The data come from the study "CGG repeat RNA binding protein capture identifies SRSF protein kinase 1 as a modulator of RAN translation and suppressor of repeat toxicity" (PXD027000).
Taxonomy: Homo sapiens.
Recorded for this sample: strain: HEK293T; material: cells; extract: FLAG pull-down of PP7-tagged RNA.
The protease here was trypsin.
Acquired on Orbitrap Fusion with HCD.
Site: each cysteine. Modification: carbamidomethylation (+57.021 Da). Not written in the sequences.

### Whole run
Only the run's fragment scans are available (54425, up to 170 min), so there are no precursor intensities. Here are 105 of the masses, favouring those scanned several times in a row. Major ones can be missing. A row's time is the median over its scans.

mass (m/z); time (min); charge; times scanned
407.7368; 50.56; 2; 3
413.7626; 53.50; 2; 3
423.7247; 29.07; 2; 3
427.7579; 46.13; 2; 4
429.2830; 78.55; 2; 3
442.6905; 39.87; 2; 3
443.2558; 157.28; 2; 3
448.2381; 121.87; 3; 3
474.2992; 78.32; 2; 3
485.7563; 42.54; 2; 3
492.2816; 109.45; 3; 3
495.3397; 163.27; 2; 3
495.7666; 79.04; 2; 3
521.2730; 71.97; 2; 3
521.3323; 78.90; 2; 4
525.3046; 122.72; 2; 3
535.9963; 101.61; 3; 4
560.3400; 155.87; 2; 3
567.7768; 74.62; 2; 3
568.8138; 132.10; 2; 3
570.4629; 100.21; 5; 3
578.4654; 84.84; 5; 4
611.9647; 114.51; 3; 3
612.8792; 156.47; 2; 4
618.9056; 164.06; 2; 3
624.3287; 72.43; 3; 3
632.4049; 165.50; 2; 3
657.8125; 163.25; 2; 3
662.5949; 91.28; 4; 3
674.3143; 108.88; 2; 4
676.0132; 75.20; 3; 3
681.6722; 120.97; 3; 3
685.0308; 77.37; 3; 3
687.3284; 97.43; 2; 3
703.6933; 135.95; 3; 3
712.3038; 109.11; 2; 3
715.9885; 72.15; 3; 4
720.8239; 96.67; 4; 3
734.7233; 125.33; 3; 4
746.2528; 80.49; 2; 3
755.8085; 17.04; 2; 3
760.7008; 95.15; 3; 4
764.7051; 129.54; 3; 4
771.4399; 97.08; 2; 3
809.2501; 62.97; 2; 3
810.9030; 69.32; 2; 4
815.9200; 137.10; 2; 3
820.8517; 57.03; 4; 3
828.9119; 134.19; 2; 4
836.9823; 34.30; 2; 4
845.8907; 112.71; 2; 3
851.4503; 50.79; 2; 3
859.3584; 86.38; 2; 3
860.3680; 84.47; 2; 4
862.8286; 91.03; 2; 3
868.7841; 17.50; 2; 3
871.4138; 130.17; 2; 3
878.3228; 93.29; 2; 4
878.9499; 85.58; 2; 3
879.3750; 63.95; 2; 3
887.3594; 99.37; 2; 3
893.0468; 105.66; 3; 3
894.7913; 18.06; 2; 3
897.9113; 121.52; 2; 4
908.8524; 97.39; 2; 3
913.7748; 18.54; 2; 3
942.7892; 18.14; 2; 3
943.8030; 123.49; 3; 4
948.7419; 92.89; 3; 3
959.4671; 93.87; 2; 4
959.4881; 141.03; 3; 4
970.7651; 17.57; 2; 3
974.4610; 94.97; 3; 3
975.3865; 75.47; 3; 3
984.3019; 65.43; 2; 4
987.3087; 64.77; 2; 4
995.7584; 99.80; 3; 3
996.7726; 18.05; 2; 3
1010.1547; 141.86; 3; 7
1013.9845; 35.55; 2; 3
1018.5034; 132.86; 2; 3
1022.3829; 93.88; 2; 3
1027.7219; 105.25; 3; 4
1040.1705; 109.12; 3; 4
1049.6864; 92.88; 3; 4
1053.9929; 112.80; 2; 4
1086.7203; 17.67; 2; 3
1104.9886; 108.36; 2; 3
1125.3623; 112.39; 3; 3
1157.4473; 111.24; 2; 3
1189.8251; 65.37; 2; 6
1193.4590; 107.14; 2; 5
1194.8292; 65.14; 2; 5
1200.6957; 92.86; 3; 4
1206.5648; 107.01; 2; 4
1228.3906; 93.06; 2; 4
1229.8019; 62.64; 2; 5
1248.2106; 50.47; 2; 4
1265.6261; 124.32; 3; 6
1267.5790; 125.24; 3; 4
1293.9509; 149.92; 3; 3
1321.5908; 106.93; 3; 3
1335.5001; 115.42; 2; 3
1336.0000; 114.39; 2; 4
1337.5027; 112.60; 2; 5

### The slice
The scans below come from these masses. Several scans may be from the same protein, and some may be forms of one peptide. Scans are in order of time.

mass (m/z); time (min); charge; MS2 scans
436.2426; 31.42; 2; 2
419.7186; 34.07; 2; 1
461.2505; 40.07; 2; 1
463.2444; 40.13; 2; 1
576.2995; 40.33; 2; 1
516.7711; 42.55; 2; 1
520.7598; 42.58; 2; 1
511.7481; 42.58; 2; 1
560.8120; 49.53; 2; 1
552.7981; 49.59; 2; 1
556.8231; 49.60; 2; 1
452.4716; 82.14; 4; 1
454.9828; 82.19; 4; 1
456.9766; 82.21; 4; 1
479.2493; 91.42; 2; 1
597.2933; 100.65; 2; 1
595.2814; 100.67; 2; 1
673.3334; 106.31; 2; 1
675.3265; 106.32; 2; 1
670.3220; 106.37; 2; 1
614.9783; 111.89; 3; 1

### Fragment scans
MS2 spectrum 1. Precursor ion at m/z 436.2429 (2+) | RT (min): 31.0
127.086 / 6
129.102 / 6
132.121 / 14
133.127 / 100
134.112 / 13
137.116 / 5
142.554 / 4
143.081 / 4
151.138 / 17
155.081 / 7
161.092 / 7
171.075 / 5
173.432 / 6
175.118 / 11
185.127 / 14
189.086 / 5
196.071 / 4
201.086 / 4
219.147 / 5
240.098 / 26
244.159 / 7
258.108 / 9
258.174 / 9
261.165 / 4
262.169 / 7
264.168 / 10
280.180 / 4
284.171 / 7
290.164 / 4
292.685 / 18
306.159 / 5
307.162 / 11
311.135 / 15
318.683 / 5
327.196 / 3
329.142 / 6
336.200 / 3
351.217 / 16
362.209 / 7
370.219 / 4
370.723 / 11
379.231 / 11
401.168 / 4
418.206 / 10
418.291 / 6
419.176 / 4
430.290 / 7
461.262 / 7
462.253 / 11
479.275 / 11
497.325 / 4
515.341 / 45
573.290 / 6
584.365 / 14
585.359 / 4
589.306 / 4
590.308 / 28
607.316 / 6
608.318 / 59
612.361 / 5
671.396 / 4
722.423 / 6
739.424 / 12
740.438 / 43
Assignment: MK[+4.0251]EQAEK[+4.0251], 0.99
Assignments:
m/z 133.13: y1-H2O
m/z 134.11: y1-NH3
m/z 151.14: y1
m/z 262.17: y2-H2O
m/z 264.17: b2
m/z 280.18: y2
m/z 311.14: EQA-H2O internal
m/z 329.14: EQA internal
m/z 351.22: y3
m/z 362.21: y6-NH3 2+
m/z 370.72: y6 2+
m/z 461.26: y4-H2O
m/z 462.25: y4-NH3
m/z 479.28: y4
m/z 590.31: y5-H2O
m/z 608.32: y5
m/z 722.42: y6-H2O
m/z 740.44: y6

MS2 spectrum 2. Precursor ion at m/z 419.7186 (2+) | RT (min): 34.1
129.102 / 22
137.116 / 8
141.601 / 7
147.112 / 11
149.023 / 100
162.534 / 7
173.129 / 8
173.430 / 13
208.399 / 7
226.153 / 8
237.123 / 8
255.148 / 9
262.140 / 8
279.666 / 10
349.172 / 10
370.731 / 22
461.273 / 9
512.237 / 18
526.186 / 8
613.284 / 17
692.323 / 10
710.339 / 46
Assignment: KPTYSDK, 0.99
Assignments:
m/z 129.10: y1-H2O
m/z 147.11: y1
m/z 226.15: b2
m/z 237.12: b4-NH3 2+
m/z 262.14: y2
m/z 349.17: y3
m/z 512.24: y4
m/z 613.28: y5
m/z 692.32: b6
m/z 710.34: y6

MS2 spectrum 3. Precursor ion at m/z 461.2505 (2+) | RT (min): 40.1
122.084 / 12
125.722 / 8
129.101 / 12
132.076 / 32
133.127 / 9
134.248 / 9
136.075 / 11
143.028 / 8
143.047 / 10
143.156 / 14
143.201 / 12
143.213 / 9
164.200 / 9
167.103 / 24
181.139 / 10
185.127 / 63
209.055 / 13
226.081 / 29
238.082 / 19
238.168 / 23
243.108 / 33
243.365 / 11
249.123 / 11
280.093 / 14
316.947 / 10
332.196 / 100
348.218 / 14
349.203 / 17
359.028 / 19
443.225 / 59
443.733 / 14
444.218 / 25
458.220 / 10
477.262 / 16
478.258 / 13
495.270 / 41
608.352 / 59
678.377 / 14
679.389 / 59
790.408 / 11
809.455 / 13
Assignment: NQALEQSK[+4.0251], 0.99
Assignments:
m/z 133.13: y1-H2O
m/z 226.08: b2-NH3
m/z 238.17: y2
m/z 243.11: b2
m/z 348.22: y3-H2O
m/z 349.20: y3-NH3
m/z 458.22: LEQS internal
m/z 477.26: y4-H2O
m/z 495.27: y4
m/z 608.35: y5
m/z 679.39: y6

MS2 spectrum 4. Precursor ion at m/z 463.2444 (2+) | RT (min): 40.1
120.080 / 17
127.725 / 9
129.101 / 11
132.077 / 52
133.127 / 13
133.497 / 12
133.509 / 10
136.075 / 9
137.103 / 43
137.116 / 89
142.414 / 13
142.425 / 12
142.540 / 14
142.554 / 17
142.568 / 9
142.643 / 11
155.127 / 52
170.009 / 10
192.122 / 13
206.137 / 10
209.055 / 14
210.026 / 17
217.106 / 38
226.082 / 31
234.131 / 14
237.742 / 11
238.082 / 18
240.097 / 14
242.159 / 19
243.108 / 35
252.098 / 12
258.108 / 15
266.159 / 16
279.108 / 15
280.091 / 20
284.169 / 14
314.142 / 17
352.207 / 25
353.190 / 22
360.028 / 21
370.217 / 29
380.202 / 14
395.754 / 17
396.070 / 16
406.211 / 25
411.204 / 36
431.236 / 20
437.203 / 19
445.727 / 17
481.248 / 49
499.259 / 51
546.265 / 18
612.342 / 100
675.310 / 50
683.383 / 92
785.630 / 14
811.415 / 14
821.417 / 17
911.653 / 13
Compared with scan 3, this peptide measures about 3.99 Da heavier. Shared peaks include scan 3's b2. Moved by the same mass: scan 3's y2 to 242.16, y4 to 499.26, y5 to 612.34, y6 to 683.38.
Assignment: NQALEQSK[+8.0142], 0.99
Assignments:
m/z 137.12: y1-H2O
m/z 155.13: y1
m/z 226.08: b2-NH3
m/z 242.16: y2
m/z 243.11: b2
m/z 314.14: b3
m/z 352.21: y3-H2O
m/z 353.19: y3-NH3
m/z 370.22: y3
m/z 481.25: y4-H2O
m/z 499.26: y4
m/z 612.34: y5
m/z 683.38: y6

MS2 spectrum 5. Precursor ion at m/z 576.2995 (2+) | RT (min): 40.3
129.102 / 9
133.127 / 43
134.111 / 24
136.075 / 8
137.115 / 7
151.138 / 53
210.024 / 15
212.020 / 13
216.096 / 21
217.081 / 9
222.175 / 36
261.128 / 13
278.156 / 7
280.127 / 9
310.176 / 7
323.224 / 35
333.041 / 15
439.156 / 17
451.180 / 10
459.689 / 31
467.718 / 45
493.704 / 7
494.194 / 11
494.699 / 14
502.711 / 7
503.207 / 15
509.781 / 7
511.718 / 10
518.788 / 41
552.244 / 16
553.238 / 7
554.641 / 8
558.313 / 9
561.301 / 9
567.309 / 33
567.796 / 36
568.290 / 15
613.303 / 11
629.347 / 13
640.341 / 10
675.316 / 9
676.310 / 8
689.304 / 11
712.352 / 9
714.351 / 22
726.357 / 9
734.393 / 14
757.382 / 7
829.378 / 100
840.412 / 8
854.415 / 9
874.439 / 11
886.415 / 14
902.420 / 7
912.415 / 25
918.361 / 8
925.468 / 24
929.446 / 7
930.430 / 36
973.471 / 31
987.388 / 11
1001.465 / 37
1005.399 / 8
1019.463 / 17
Assignment: DR[+6.0201]YATTDTAK[+4.0251], 0.99
Assignments:
m/z 133.13: y1-H2O
m/z 134.11: y1-NH3
m/z 136.08: imm Y
m/z 151.14: y1
m/z 217.08: TD internal
m/z 222.18: y2
m/z 261.13: b2-NH3
m/z 278.16: b2
m/z 323.22: y3
m/z 509.78: y9-H2O 2+
m/z 518.79: y9 2+
m/z 613.30: b5
m/z 640.34: y6
m/z 714.35: b6
m/z 829.38: b7
m/z 874.44: y8
m/z 912.42: b8-H2O
m/z 930.43: b8
m/z 973.47: a9
m/z 1001.47: b9

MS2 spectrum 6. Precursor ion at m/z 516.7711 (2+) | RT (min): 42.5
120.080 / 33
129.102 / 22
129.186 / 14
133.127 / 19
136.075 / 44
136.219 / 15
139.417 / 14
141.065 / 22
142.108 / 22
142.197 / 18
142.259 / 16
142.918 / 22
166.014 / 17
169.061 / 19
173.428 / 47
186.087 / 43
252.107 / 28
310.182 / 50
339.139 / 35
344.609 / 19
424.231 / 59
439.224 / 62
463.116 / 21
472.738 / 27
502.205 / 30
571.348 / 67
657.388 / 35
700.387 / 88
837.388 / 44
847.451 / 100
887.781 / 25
Assignment: ANFEK[+4.0251]EER[+6.0201], 0.99
Assignments:
m/z 120.08: imm F
m/z 169.06: b2-NH3
m/z 186.09: b2
m/z 310.18: y2
m/z 424.23: y6 2+
m/z 439.22: y3
m/z 472.74: y7-NH3 2+
m/z 571.35: y4
m/z 700.39: y5
m/z 847.45: y6

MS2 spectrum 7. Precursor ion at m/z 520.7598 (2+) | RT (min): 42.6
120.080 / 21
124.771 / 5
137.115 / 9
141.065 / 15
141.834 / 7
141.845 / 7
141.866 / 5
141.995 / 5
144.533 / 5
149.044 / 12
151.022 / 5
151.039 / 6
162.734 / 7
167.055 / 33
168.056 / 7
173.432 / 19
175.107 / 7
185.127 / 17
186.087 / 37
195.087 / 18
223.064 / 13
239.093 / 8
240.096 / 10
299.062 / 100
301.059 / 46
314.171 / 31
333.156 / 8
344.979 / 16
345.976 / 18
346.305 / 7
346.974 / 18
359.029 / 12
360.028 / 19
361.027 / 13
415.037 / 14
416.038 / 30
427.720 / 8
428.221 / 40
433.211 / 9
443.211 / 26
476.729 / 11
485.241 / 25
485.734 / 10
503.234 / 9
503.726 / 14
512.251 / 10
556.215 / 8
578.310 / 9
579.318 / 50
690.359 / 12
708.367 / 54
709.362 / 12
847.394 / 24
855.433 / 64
Compared with scan 6, the neutral mass is about 7.98 Da heavier. The peaks in common include scan 6's b2. Moved by the same mass, divided by the ion's charge: that scan's y4 to 579.32, y5 to 708.37, y6 to 855.43, y6 2+ to 428.22.
Assignment: ANFEK[+8.0142]EER[+10.0083], 0.99
Assignments:
m/z 120.08: imm F
m/z 185.13: y1
m/z 186.09: b2
m/z 314.17: y2
m/z 333.16: b3
m/z 428.22: y6 2+
m/z 443.21: y3
m/z 476.73: y7-NH3 2+
m/z 485.24: y7 2+
m/z 512.25: precursor-NH3 2+
m/z 579.32: y4
m/z 690.36: y5-H2O
m/z 708.37: y5
m/z 855.43: y6

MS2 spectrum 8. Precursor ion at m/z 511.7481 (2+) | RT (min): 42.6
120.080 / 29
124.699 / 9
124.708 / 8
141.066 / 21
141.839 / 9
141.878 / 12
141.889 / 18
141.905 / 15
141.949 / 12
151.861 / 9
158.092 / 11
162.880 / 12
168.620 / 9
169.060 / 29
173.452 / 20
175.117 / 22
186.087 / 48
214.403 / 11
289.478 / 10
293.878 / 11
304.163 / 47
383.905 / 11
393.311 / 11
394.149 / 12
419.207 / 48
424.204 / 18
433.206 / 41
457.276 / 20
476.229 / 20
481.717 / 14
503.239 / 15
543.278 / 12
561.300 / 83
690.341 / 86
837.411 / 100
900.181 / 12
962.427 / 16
Compared with scan 6, the neutral mass is about 10.05 Da lighter. Recurring here: that scan's b2. Moved by the same mass, divided by the ion's charge: scan 6's y4 to 561.30, y5 to 690.34, y6 to 837.41, y6 2+ to 419.21.
Assignment: ANFEKEER, 0.99
Assignments:
m/z 120.08: imm F
m/z 158.09: a2
m/z 169.06: b2-NH3
m/z 175.12: y1
m/z 186.09: b2
m/z 304.16: y2
m/z 419.21: y6 2+
m/z 433.21: y3
m/z 476.23: y7 2+
m/z 503.24: precursor-NH3 2+
m/z 561.30: y4
m/z 690.34: y5
m/z 837.41: y6

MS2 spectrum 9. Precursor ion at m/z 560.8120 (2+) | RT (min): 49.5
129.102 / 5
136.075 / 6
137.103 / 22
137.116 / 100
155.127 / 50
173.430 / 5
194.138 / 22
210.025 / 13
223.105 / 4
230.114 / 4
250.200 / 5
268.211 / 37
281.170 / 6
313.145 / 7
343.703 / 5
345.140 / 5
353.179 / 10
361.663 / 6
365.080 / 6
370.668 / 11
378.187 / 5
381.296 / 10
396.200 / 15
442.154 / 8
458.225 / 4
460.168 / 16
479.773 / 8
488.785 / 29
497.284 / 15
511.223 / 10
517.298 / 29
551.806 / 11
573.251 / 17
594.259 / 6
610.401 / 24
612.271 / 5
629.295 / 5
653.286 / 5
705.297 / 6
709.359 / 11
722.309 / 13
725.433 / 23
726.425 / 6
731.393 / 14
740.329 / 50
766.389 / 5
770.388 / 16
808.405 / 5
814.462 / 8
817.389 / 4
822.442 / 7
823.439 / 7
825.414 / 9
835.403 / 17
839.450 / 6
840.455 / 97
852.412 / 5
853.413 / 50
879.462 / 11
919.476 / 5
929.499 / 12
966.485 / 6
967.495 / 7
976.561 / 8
Assignment: SGK[+8.0142]DDTQIIK[+8.0142], 0.99
Assignments:
m/z 137.12: y1-H2O
m/z 155.13: y1
m/z 194.14: GK[+8.0142] internal
m/z 230.11: TQ internal
m/z 250.20: y2-H2O
m/z 268.21: y2
m/z 281.17: b3
m/z 345.14: DTQ internal
m/z 361.66: b7-H2O 2+
m/z 370.67: b7 2+
m/z 378.19: b4-H2O
m/z 381.30: y3
m/z 396.20: b4
m/z 458.23: DTQI internal
m/z 460.17: DDTQ internal
m/z 488.79: y8 2+
m/z 511.22: b5
m/z 517.30: y9 2+
m/z 551.81: precursor-H2O 2+
m/z 594.26: b6-H2O
m/z 610.40: y5
m/z 612.27: b6
m/z 725.43: y6
m/z 740.33: b7
m/z 822.44: y7-H2O
m/z 823.44: y7-H2O M+1
m/z 825.41: a8
m/z 835.40: b8-H2O
m/z 840.46: y7
m/z 853.41: b8
m/z 976.56: y8

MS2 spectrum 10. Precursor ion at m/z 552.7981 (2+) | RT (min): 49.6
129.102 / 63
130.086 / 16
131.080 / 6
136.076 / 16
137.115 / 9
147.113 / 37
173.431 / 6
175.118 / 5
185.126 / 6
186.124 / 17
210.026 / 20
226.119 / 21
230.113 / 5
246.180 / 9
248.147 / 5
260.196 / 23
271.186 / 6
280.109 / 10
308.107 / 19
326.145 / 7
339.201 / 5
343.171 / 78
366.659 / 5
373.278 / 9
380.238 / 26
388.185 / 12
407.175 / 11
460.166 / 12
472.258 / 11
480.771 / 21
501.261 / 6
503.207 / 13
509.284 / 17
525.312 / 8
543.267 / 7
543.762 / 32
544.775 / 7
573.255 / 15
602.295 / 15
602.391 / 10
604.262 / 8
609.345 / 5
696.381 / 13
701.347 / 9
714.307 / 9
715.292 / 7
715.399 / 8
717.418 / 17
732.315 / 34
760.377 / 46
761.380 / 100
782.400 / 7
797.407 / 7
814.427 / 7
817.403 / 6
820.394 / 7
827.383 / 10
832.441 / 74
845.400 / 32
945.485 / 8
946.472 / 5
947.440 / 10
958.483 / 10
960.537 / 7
Compared with scan 9, this peptide measures about 16.03 Da lighter. Moved by the same mass, divided by the ion's charge: that scan's y8 to 960.54, y8 2+ to 480.77, y9 2+ to 509.28.
Assignment: SGKDDTQIIK, 0.99
Assignments:
m/z 129.10: y1-H2O
m/z 130.09: y1-NH3
m/z 147.11: y1
m/z 260.20: y2
m/z 366.66: b7 2+
m/z 373.28: y3
m/z 388.19: b4
m/z 460.17: DDTQ internal
m/z 472.26: y8-NH3 2+
m/z 480.77: y8 2+
m/z 503.21: b5
m/z 509.28: y9 2+
m/z 602.39: y5
m/z 604.26: b6
m/z 714.31: b7-H2O
m/z 715.29: b7-NH3
m/z 717.42: y6
m/z 732.32: b7
m/z 814.43: y7-H2O
m/z 817.40: a8
m/z 827.38: b8-H2O
m/z 832.44: y7
m/z 845.40: b8
m/z 958.48: b9
m/z 960.54: y8

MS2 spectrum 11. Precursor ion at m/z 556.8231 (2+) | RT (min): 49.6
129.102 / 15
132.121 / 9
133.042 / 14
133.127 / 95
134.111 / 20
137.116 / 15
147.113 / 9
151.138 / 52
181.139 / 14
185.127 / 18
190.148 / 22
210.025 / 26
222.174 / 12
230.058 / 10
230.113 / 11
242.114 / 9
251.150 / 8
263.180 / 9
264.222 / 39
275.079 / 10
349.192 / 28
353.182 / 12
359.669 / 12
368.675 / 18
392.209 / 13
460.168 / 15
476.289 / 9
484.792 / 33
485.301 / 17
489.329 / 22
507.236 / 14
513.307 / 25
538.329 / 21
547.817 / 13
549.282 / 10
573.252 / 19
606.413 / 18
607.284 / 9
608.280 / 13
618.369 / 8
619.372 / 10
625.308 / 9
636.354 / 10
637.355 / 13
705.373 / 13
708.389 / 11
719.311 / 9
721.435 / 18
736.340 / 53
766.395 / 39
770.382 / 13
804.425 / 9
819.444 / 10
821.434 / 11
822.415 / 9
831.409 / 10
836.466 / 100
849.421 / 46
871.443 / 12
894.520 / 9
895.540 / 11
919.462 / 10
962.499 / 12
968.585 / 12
Compared with scan 10, this peptide measures about 8.05 Da heavier. Moved by the same mass, divided by the ion's charge: that scan's y8 to 968.59, y8 2+ to 484.79, y9 2+ to 513.31.
Assignment: SGK[+4.0251]DDTQIIK[+4.0251], 0.99
Assignments:
m/z 133.13: y1-H2O
m/z 134.11: y1-NH3
m/z 151.14: y1
m/z 190.15: GK[+4.0251] internal
m/z 230.11: TQ internal
m/z 264.22: y2
m/z 359.67: b7-H2O 2+
m/z 368.68: b7 2+
m/z 392.21: b4
m/z 460.17: DDTQ internal
m/z 476.29: y8-NH3 2+
m/z 484.79: y8 2+
m/z 507.24: b5
m/z 513.31: y9 2+
m/z 547.82: precursor-H2O 2+
m/z 606.41: y5
m/z 608.28: b6
m/z 719.31: b7-NH3
m/z 721.44: y6
m/z 736.34: b7
m/z 819.44: y7-NH3
m/z 821.43: a8
m/z 831.41: b8-H2O
m/z 836.47: y7
m/z 849.42: b8
m/z 962.50: b9
m/z 968.59: y8

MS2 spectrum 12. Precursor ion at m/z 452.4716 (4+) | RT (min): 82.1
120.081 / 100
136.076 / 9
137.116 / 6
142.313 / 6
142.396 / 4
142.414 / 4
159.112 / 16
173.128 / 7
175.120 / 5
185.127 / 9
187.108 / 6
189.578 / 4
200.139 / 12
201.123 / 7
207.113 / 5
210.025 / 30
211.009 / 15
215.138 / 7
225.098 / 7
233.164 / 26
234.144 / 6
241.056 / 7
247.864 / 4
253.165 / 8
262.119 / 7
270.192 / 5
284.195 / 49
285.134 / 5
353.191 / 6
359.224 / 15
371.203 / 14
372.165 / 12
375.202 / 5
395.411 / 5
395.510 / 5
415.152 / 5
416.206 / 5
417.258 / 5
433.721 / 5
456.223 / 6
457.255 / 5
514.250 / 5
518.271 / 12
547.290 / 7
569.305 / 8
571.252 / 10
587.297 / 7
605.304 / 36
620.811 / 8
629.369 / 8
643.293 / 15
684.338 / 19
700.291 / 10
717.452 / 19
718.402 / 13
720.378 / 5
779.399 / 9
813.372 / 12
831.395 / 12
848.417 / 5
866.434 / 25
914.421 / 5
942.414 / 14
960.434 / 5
Assignment: FLRPSDDEELSFHSK, 0.99
Assignments:
m/z 120.08: imm F
m/z 233.16: a2
m/z 234.14: y2
m/z 353.19: y3-H2O
m/z 371.20: y3
m/z 372.17: SFH internal
m/z 416.21: b7 2+
m/z 417.26: b3
m/z 518.27: y4
m/z 587.30: y5-H2O
m/z 605.30: y5
m/z 718.40: y6
m/z 831.40: b7
m/z 942.41: b8-H2O
m/z 960.43: b8

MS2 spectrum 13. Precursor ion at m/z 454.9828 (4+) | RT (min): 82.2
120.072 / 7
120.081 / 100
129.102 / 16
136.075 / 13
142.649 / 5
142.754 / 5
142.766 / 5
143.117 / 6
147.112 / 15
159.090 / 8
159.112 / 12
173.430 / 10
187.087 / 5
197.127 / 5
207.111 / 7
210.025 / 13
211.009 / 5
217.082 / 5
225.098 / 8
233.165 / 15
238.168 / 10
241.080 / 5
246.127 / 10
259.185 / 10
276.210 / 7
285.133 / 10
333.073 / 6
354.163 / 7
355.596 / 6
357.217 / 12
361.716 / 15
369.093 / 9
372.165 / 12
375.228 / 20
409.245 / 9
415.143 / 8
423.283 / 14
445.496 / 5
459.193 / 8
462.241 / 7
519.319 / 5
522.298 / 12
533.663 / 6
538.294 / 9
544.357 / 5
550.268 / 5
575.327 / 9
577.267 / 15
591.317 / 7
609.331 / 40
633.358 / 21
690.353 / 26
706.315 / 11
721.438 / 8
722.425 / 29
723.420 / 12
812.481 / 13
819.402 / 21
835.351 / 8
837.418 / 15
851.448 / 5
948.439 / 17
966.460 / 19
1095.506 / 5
Assignment: FLR[+6.0201]PSDDEELSFHSK[+4.0251], 0.99
Assignments:
m/z 120.08: imm F
m/z 225.10: HS internal
m/z 233.17: a2
m/z 238.17: y2
m/z 285.13: FH internal
m/z 357.22: y3-H2O
m/z 361.72: y6 2+
m/z 372.17: SFH internal
m/z 375.23: y3
m/z 423.28: b3
m/z 462.24: R[+6.0201]PSD internal
m/z 522.30: y4
m/z 591.32: y5-H2O
m/z 609.33: y5
m/z 722.43: y6
m/z 819.40: b7-H2O
m/z 837.42: b7
m/z 851.45: y7
m/z 948.44: b8-H2O
m/z 966.46: b8
m/z 1095.51: b9

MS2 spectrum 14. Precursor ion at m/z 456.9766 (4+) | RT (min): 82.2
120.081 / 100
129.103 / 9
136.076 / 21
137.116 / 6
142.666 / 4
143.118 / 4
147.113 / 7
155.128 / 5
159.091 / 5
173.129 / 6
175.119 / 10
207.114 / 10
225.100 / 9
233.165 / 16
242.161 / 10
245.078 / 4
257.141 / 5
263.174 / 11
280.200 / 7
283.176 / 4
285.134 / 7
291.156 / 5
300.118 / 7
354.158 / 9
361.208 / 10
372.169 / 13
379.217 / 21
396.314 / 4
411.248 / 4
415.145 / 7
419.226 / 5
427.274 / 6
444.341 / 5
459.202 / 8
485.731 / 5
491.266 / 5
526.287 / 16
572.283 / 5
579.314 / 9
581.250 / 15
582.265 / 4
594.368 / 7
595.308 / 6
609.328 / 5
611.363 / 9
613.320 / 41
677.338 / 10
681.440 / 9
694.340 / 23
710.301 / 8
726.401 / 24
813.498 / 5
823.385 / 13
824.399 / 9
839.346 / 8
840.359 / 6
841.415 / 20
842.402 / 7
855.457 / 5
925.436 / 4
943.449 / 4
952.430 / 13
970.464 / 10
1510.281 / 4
Assignment: FLR[+10.0083]PSDDEELSFHSK[+8.0142], 0.99
Assignments:
m/z 120.08: imm F
m/z 137.12: y1-H2O
m/z 155.13: y1
m/z 225.10: HS internal
m/z 233.17: a2
m/z 242.16: y2
m/z 245.08: DE internal
m/z 257.14: FH-CO internal
m/z 280.20: LR[+10.0083] internal
m/z 285.13: FH internal
m/z 300.12: PSD internal
m/z 354.16: SFH-H2O internal
m/z 361.21: y3-H2O
m/z 372.17: SFH internal
m/z 379.22: y3
m/z 419.23: y7-H2O 2+
m/z 427.27: b3
m/z 459.20: SFHS internal
m/z 485.73: b8 2+
m/z 526.29: y4
m/z 595.31: y5-H2O
m/z 611.36: b5
m/z 613.32: y5
m/z 726.40: y6
m/z 823.39: b7-H2O
m/z 824.40: b7-NH3
m/z 841.42: b7
m/z 855.46: y7
m/z 952.43: b8-H2O
m/z 970.46: b8

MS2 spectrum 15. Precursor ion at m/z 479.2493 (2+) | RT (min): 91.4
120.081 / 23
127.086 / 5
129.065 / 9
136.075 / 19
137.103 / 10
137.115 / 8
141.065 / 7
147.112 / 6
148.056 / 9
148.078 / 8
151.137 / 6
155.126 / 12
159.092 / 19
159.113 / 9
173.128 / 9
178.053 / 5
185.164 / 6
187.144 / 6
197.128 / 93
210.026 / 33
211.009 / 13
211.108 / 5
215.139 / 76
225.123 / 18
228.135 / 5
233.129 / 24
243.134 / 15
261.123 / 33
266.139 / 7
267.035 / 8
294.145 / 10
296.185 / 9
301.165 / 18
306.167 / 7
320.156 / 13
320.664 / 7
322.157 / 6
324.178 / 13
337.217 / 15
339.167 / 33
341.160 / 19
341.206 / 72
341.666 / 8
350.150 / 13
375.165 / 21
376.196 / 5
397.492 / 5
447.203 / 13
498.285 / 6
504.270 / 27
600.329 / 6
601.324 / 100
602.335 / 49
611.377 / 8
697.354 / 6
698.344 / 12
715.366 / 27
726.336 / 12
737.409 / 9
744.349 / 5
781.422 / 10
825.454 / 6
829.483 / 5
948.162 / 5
Assignment: ELNPYWK[+8.0142], 0.99
Assignments:
m/z 136.08: imm Y
m/z 137.12: y1-H2O
m/z 155.13: y1
m/z 159.09: imm W
m/z 215.14: a2
m/z 225.12: b2-H2O
m/z 228.14: LN internal
m/z 233.13: PY-CO internal
m/z 243.13: b2
m/z 261.12: PY internal
m/z 301.17: y4 2+
m/z 322.16: YW-CO internal
m/z 324.18: y2-NH3
m/z 339.17: b3-H2O
m/z 341.21: y2
m/z 350.15: YW internal
m/z 375.17: NPY internal
m/z 447.20: PYW internal
m/z 504.27: y3
m/z 601.32: y4
m/z 698.34: y5-NH3
m/z 715.37: y5

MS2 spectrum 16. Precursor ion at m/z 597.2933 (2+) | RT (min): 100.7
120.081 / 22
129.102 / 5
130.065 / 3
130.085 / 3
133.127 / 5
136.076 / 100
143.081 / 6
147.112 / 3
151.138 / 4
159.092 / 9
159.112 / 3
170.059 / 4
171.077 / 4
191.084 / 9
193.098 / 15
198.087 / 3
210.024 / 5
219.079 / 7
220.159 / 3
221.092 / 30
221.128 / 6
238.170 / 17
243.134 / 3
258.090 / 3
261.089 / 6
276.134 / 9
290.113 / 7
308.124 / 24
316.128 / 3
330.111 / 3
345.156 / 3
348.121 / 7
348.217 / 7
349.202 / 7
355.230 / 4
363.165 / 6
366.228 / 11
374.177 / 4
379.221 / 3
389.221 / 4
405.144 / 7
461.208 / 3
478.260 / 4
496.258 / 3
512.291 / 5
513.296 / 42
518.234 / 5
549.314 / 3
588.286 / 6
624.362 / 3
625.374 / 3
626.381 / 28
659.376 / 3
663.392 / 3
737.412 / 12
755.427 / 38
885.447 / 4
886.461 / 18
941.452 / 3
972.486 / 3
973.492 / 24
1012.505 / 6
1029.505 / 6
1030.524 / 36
Assignment: YGSMEIFQSK[+4.0251], 0.99
Assignments:
m/z 120.08: imm F
m/z 133.13: y1-H2O
m/z 136.08: imm Y
m/z 151.14: y1
m/z 191.08: SM-CO internal
m/z 193.10: a2
m/z 219.08: SM internal
m/z 220.16: y2-H2O
m/z 221.09: b2
m/z 238.17: y2
m/z 243.13: EI internal
m/z 261.09: ME internal
m/z 276.13: FQ internal
m/z 290.11: b3-H2O
m/z 308.12: b3
m/z 330.11: SME-H2O internal
m/z 345.16: FQS-H2O internal
m/z 348.12: SME internal
m/z 348.22: y3-H2O
m/z 349.20: y3-NH3
m/z 363.17: FQS internal
m/z 366.23: y3
m/z 374.18: MEI internal
m/z 389.22: IFQ internal
m/z 405.14: GSME internal
m/z 461.21: SMEI internal
m/z 513.30: y4
m/z 588.29: precursor-H2O 2+
m/z 626.38: y5
m/z 737.41: y6-H2O
m/z 755.43: y6
m/z 886.46: y7
m/z 973.49: y8
m/z 1012.51: y9-H2O
m/z 1030.52: y9

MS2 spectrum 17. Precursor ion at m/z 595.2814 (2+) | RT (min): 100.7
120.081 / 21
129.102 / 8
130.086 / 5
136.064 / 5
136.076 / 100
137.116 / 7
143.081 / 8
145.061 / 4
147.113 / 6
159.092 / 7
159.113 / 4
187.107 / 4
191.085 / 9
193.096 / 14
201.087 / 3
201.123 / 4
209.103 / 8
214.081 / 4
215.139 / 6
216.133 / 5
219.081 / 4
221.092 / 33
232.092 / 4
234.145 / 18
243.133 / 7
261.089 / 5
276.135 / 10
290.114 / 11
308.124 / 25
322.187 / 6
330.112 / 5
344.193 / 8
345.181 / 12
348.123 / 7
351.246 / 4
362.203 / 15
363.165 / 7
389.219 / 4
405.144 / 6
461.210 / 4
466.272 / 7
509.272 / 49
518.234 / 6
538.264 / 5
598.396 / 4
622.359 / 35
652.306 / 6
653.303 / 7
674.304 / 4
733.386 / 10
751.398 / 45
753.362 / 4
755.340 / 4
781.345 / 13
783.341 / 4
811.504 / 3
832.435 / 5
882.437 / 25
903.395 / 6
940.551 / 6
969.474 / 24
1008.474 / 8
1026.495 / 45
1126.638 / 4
Against scan 16, the neutral mass is about 4.02 Da lighter. The peaks in common include that scan's b2 and b3. Moved by the same mass: scan 16's y1 to 147.11, y2 to 234.15, y3 to 362.20, y4 to 509.27, y5 to 622.36.
Assignment: YGSMEIFQSK, 0.99
Assignments:
m/z 120.08: imm F
m/z 129.10: y1-H2O
m/z 130.09: y1-NH3
m/z 136.08: imm Y
m/z 145.06: GS internal
m/z 147.11: y1
m/z 191.09: SM-CO internal
m/z 193.10: a2
m/z 215.14: EI-CO internal
m/z 216.13: y2-H2O
m/z 219.08: SM internal
m/z 221.09: b2
m/z 234.15: y2
m/z 243.13: EI internal
m/z 261.09: ME internal
m/z 276.14: FQ internal
m/z 290.11: b3-H2O
m/z 308.12: b3
m/z 330.11: SME-H2O internal
m/z 344.19: y3-H2O
m/z 345.18: y3-NH3
m/z 348.12: SME internal
m/z 362.20: y3
m/z 363.17: FQS internal
m/z 389.22: IFQ internal
m/z 405.14: GSME internal
m/z 461.21: SMEI internal
m/z 509.27: y4
m/z 622.36: y5
m/z 733.39: y6-H2O
m/z 751.40: y6
m/z 882.44: y7
m/z 969.47: y8
m/z 1008.47: y9-H2O
m/z 1026.50: y9

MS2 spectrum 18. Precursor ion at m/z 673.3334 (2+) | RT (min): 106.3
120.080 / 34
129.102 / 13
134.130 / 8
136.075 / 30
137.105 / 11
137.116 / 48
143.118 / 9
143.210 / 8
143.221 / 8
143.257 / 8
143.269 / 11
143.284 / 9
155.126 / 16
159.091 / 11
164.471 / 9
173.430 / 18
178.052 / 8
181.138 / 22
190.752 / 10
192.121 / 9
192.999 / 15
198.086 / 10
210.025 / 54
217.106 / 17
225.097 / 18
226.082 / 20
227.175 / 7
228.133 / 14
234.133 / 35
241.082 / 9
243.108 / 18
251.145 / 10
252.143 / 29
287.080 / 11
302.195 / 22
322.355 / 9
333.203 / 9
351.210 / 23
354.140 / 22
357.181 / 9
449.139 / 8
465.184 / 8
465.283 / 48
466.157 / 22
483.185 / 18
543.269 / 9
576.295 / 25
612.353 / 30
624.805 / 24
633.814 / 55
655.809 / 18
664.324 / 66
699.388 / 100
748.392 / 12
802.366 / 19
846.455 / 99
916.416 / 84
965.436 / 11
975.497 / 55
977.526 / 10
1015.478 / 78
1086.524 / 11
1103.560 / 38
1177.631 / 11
Assignment: QNQEFSFGNLR[+6.0201], 0.99
Assignments:
m/z 120.08: imm F
m/z 181.14: y1
m/z 225.10: b2-H2O
m/z 226.08: b2-NH3
m/z 228.13: NL internal
m/z 243.11: b2
m/z 354.14: b3-NH3
m/z 465.28: y4
m/z 483.19: b4-NH3
m/z 612.35: y5
m/z 664.32: precursor-H2O 2+
m/z 699.39: y6
m/z 846.46: y7
m/z 975.50: y8
m/z 1086.52: y9-NH3
m/z 1103.56: y9

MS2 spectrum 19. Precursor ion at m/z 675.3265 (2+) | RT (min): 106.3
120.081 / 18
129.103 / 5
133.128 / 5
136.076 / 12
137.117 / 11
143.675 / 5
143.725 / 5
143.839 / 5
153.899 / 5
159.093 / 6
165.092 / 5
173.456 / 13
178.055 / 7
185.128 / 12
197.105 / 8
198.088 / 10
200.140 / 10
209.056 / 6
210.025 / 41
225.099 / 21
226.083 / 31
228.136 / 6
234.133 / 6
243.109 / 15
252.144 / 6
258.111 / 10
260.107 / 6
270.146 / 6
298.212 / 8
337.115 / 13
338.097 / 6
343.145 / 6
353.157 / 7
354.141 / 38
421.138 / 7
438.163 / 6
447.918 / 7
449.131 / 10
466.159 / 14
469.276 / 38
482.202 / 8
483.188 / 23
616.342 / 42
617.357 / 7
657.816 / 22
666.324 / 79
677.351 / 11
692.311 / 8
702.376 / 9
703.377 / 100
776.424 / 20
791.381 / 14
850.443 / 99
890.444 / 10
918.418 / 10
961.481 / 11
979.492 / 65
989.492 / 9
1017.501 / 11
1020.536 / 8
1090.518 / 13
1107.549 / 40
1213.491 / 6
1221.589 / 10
Compared with scan 18, the neutral mass is about 3.99 Da heavier. Shared peaks include that scan's b2. Moved by the same mass: scan 18's y1 to 185.13, y4 to 469.28, y5 to 616.34, y6 to 703.38, y7 to 850.44.
Assignment: QNQEFSFGNLR[+10.0083], 0.99
Assignments:
m/z 120.08: imm F
m/z 185.13: y1
m/z 200.14: NL-CO internal
m/z 225.10: b2-H2O
m/z 226.08: b2-NH3
m/z 228.14: NL internal
m/z 243.11: b2
m/z 258.11: QE internal
m/z 298.21: y2
m/z 353.16: b3-H2O
m/z 354.14: b3-NH3
m/z 469.28: y4
m/z 482.20: b4-H2O
m/z 483.19: b4-NH3
m/z 616.34: y5
m/z 666.32: precursor-H2O 2+
m/z 703.38: y6
m/z 850.44: y7
m/z 961.48: y8-H2O
m/z 979.49: y8
m/z 1090.52: y9-NH3
m/z 1107.55: y9
m/z 1221.59: y10

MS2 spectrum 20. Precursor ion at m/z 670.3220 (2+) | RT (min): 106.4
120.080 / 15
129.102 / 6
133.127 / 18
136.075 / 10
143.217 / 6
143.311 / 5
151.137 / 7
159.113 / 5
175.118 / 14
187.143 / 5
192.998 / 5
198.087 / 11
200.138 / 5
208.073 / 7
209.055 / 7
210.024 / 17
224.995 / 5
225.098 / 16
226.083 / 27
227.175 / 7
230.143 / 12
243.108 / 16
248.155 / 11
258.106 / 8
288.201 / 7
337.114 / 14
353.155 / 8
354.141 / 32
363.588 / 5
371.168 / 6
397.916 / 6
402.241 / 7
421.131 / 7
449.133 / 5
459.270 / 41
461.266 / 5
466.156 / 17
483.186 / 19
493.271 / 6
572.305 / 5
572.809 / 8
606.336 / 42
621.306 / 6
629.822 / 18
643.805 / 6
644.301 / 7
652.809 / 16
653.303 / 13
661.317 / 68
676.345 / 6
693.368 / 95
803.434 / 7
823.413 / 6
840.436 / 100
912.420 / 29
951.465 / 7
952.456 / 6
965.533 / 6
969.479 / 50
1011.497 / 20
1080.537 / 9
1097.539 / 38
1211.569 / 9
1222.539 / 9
Relative to scan 18, this peptide measures about 6.02 Da lighter. Recurring here: scan 18's b2. Shifted by that mass: scan 18's y1 to 175.12, y4 to 459.27, y5 to 606.34, y6 to 693.37, y7 to 840.44.
Assignment: QNQEFSFGNLR, 0.99
Assignments:
m/z 120.08: imm F
m/z 175.12: y1
m/z 225.10: b2-H2O
m/z 226.08: b2-NH3
m/z 243.11: b2
m/z 258.11: QE internal
m/z 288.20: y2
m/z 353.16: b3-H2O
m/z 354.14: b3-NH3
m/z 371.17: b3
m/z 402.24: y3
m/z 459.27: y4
m/z 483.19: b4-NH3
m/z 606.34: y5
m/z 661.32: precursor-H2O 2+
m/z 676.35: y6-NH3
m/z 693.37: y6
m/z 823.41: y7-NH3
m/z 840.44: y7
m/z 951.47: y8-H2O
m/z 952.46: y8-NH3
m/z 969.48: y8
m/z 1097.54: y9
m/z 1211.57: y10

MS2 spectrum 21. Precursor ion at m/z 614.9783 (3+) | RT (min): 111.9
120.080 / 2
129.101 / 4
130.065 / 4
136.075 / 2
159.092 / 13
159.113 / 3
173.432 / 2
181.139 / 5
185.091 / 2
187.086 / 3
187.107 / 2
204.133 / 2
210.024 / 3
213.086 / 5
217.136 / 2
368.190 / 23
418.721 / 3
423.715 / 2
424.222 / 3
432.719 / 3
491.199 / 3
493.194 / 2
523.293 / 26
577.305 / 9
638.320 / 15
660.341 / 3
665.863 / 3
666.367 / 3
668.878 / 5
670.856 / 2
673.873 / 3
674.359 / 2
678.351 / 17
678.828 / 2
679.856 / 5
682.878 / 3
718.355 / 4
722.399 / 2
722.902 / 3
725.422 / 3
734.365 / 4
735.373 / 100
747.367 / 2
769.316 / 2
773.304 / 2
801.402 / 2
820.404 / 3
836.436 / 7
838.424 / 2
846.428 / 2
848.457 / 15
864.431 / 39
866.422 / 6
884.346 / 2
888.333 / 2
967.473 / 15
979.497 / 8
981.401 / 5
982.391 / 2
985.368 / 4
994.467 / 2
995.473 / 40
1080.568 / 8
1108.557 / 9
Assignment: LR[+6.0201]GEDTWMLPDVNER[+6.0201], 0.99
Assignments:
m/z 159.09: imm W
m/z 181.14: y1
m/z 185.09: PD-CO internal
m/z 213.09: PD internal
m/z 368.19: y6 2+
m/z 423.72: b7-H2O 2+
m/z 424.22: y3
m/z 432.72: b7 2+
m/z 523.29: y4
m/z 577.31: b5
m/z 638.32: y5
m/z 660.34: b6-H2O
m/z 678.35: b6
m/z 735.37: y6
m/z 836.44: a7
m/z 846.43: b7-H2O
m/z 848.46: y7
m/z 864.43: b7
m/z 967.47: a8
m/z 979.50: y8
m/z 995.47: b8
m/z 1080.57: a9
m/z 1108.56: b9

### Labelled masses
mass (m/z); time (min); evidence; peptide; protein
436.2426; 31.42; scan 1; MK[+4.0251]EQAEK[+4.0251]; CWF19L2
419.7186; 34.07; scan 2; KPTYSDK; CWF19L2
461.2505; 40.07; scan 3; NQALEQSK[+4.0251]; CWF19L2
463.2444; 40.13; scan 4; NQALEQSK[+8.0142]; CWF19L2
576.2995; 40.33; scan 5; DR[+6.0201]YATTDTAK[+4.0251]; CWF19L2
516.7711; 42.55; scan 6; ANFEK[+4.0251]EER[+6.0201]; CWF19L2
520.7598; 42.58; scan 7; ANFEK[+8.0142]EER[+10.0083]; CWF19L2
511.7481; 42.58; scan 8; ANFEKEER; CWF19L2
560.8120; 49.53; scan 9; SGK[+8.0142]DDTQIIK[+8.0142]; CWF19L2
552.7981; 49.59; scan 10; SGKDDTQIIK; CWF19L2
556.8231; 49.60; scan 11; SGK[+4.0251]DDTQIIK[+4.0251]; CWF19L2
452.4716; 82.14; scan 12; FLRPSDDEELSFHSK; CWF19L2
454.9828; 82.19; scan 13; FLR[+6.0201]PSDDEELSFHSK[+4.0251]; CWF19L2
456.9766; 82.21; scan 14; FLR[+10.0083]PSDDEELSFHSK[+8.0142]; CWF19L2
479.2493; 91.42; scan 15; ELNPYWK[+8.0142]; CWF19L2
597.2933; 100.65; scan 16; YGSMEIFQSK[+4.0251]; CWF19L2
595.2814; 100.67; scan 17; YGSMEIFQSK; CWF19L2
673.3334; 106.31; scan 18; QNQEFSFGNLR[+6.0201]; CWF19L2
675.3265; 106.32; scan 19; QNQEFSFGNLR[+10.0083]; CWF19L2
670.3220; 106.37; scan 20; QNQEFSFGNLR; CWF19L2
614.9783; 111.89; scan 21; LR[+6.0201]GEDTWMLPDVNER[+6.0201]; CWF19L2

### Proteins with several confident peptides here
- Scans 1, 2, 3, 4, 5, 6, 7, 8, 9, 10, 11, 12, 13, 14, 15, 16, 17, 18, 19, 20 and 21: 11 peptides of CWF19-like protein 2 (CWF19L2, Q2TBE0). These scans cover residues 38-45, 52-66, 141-150, 185-192, 197-203, 240-246, 259-268, 289-295, 316-325, 355-365 and 368-382 of its 894 residues.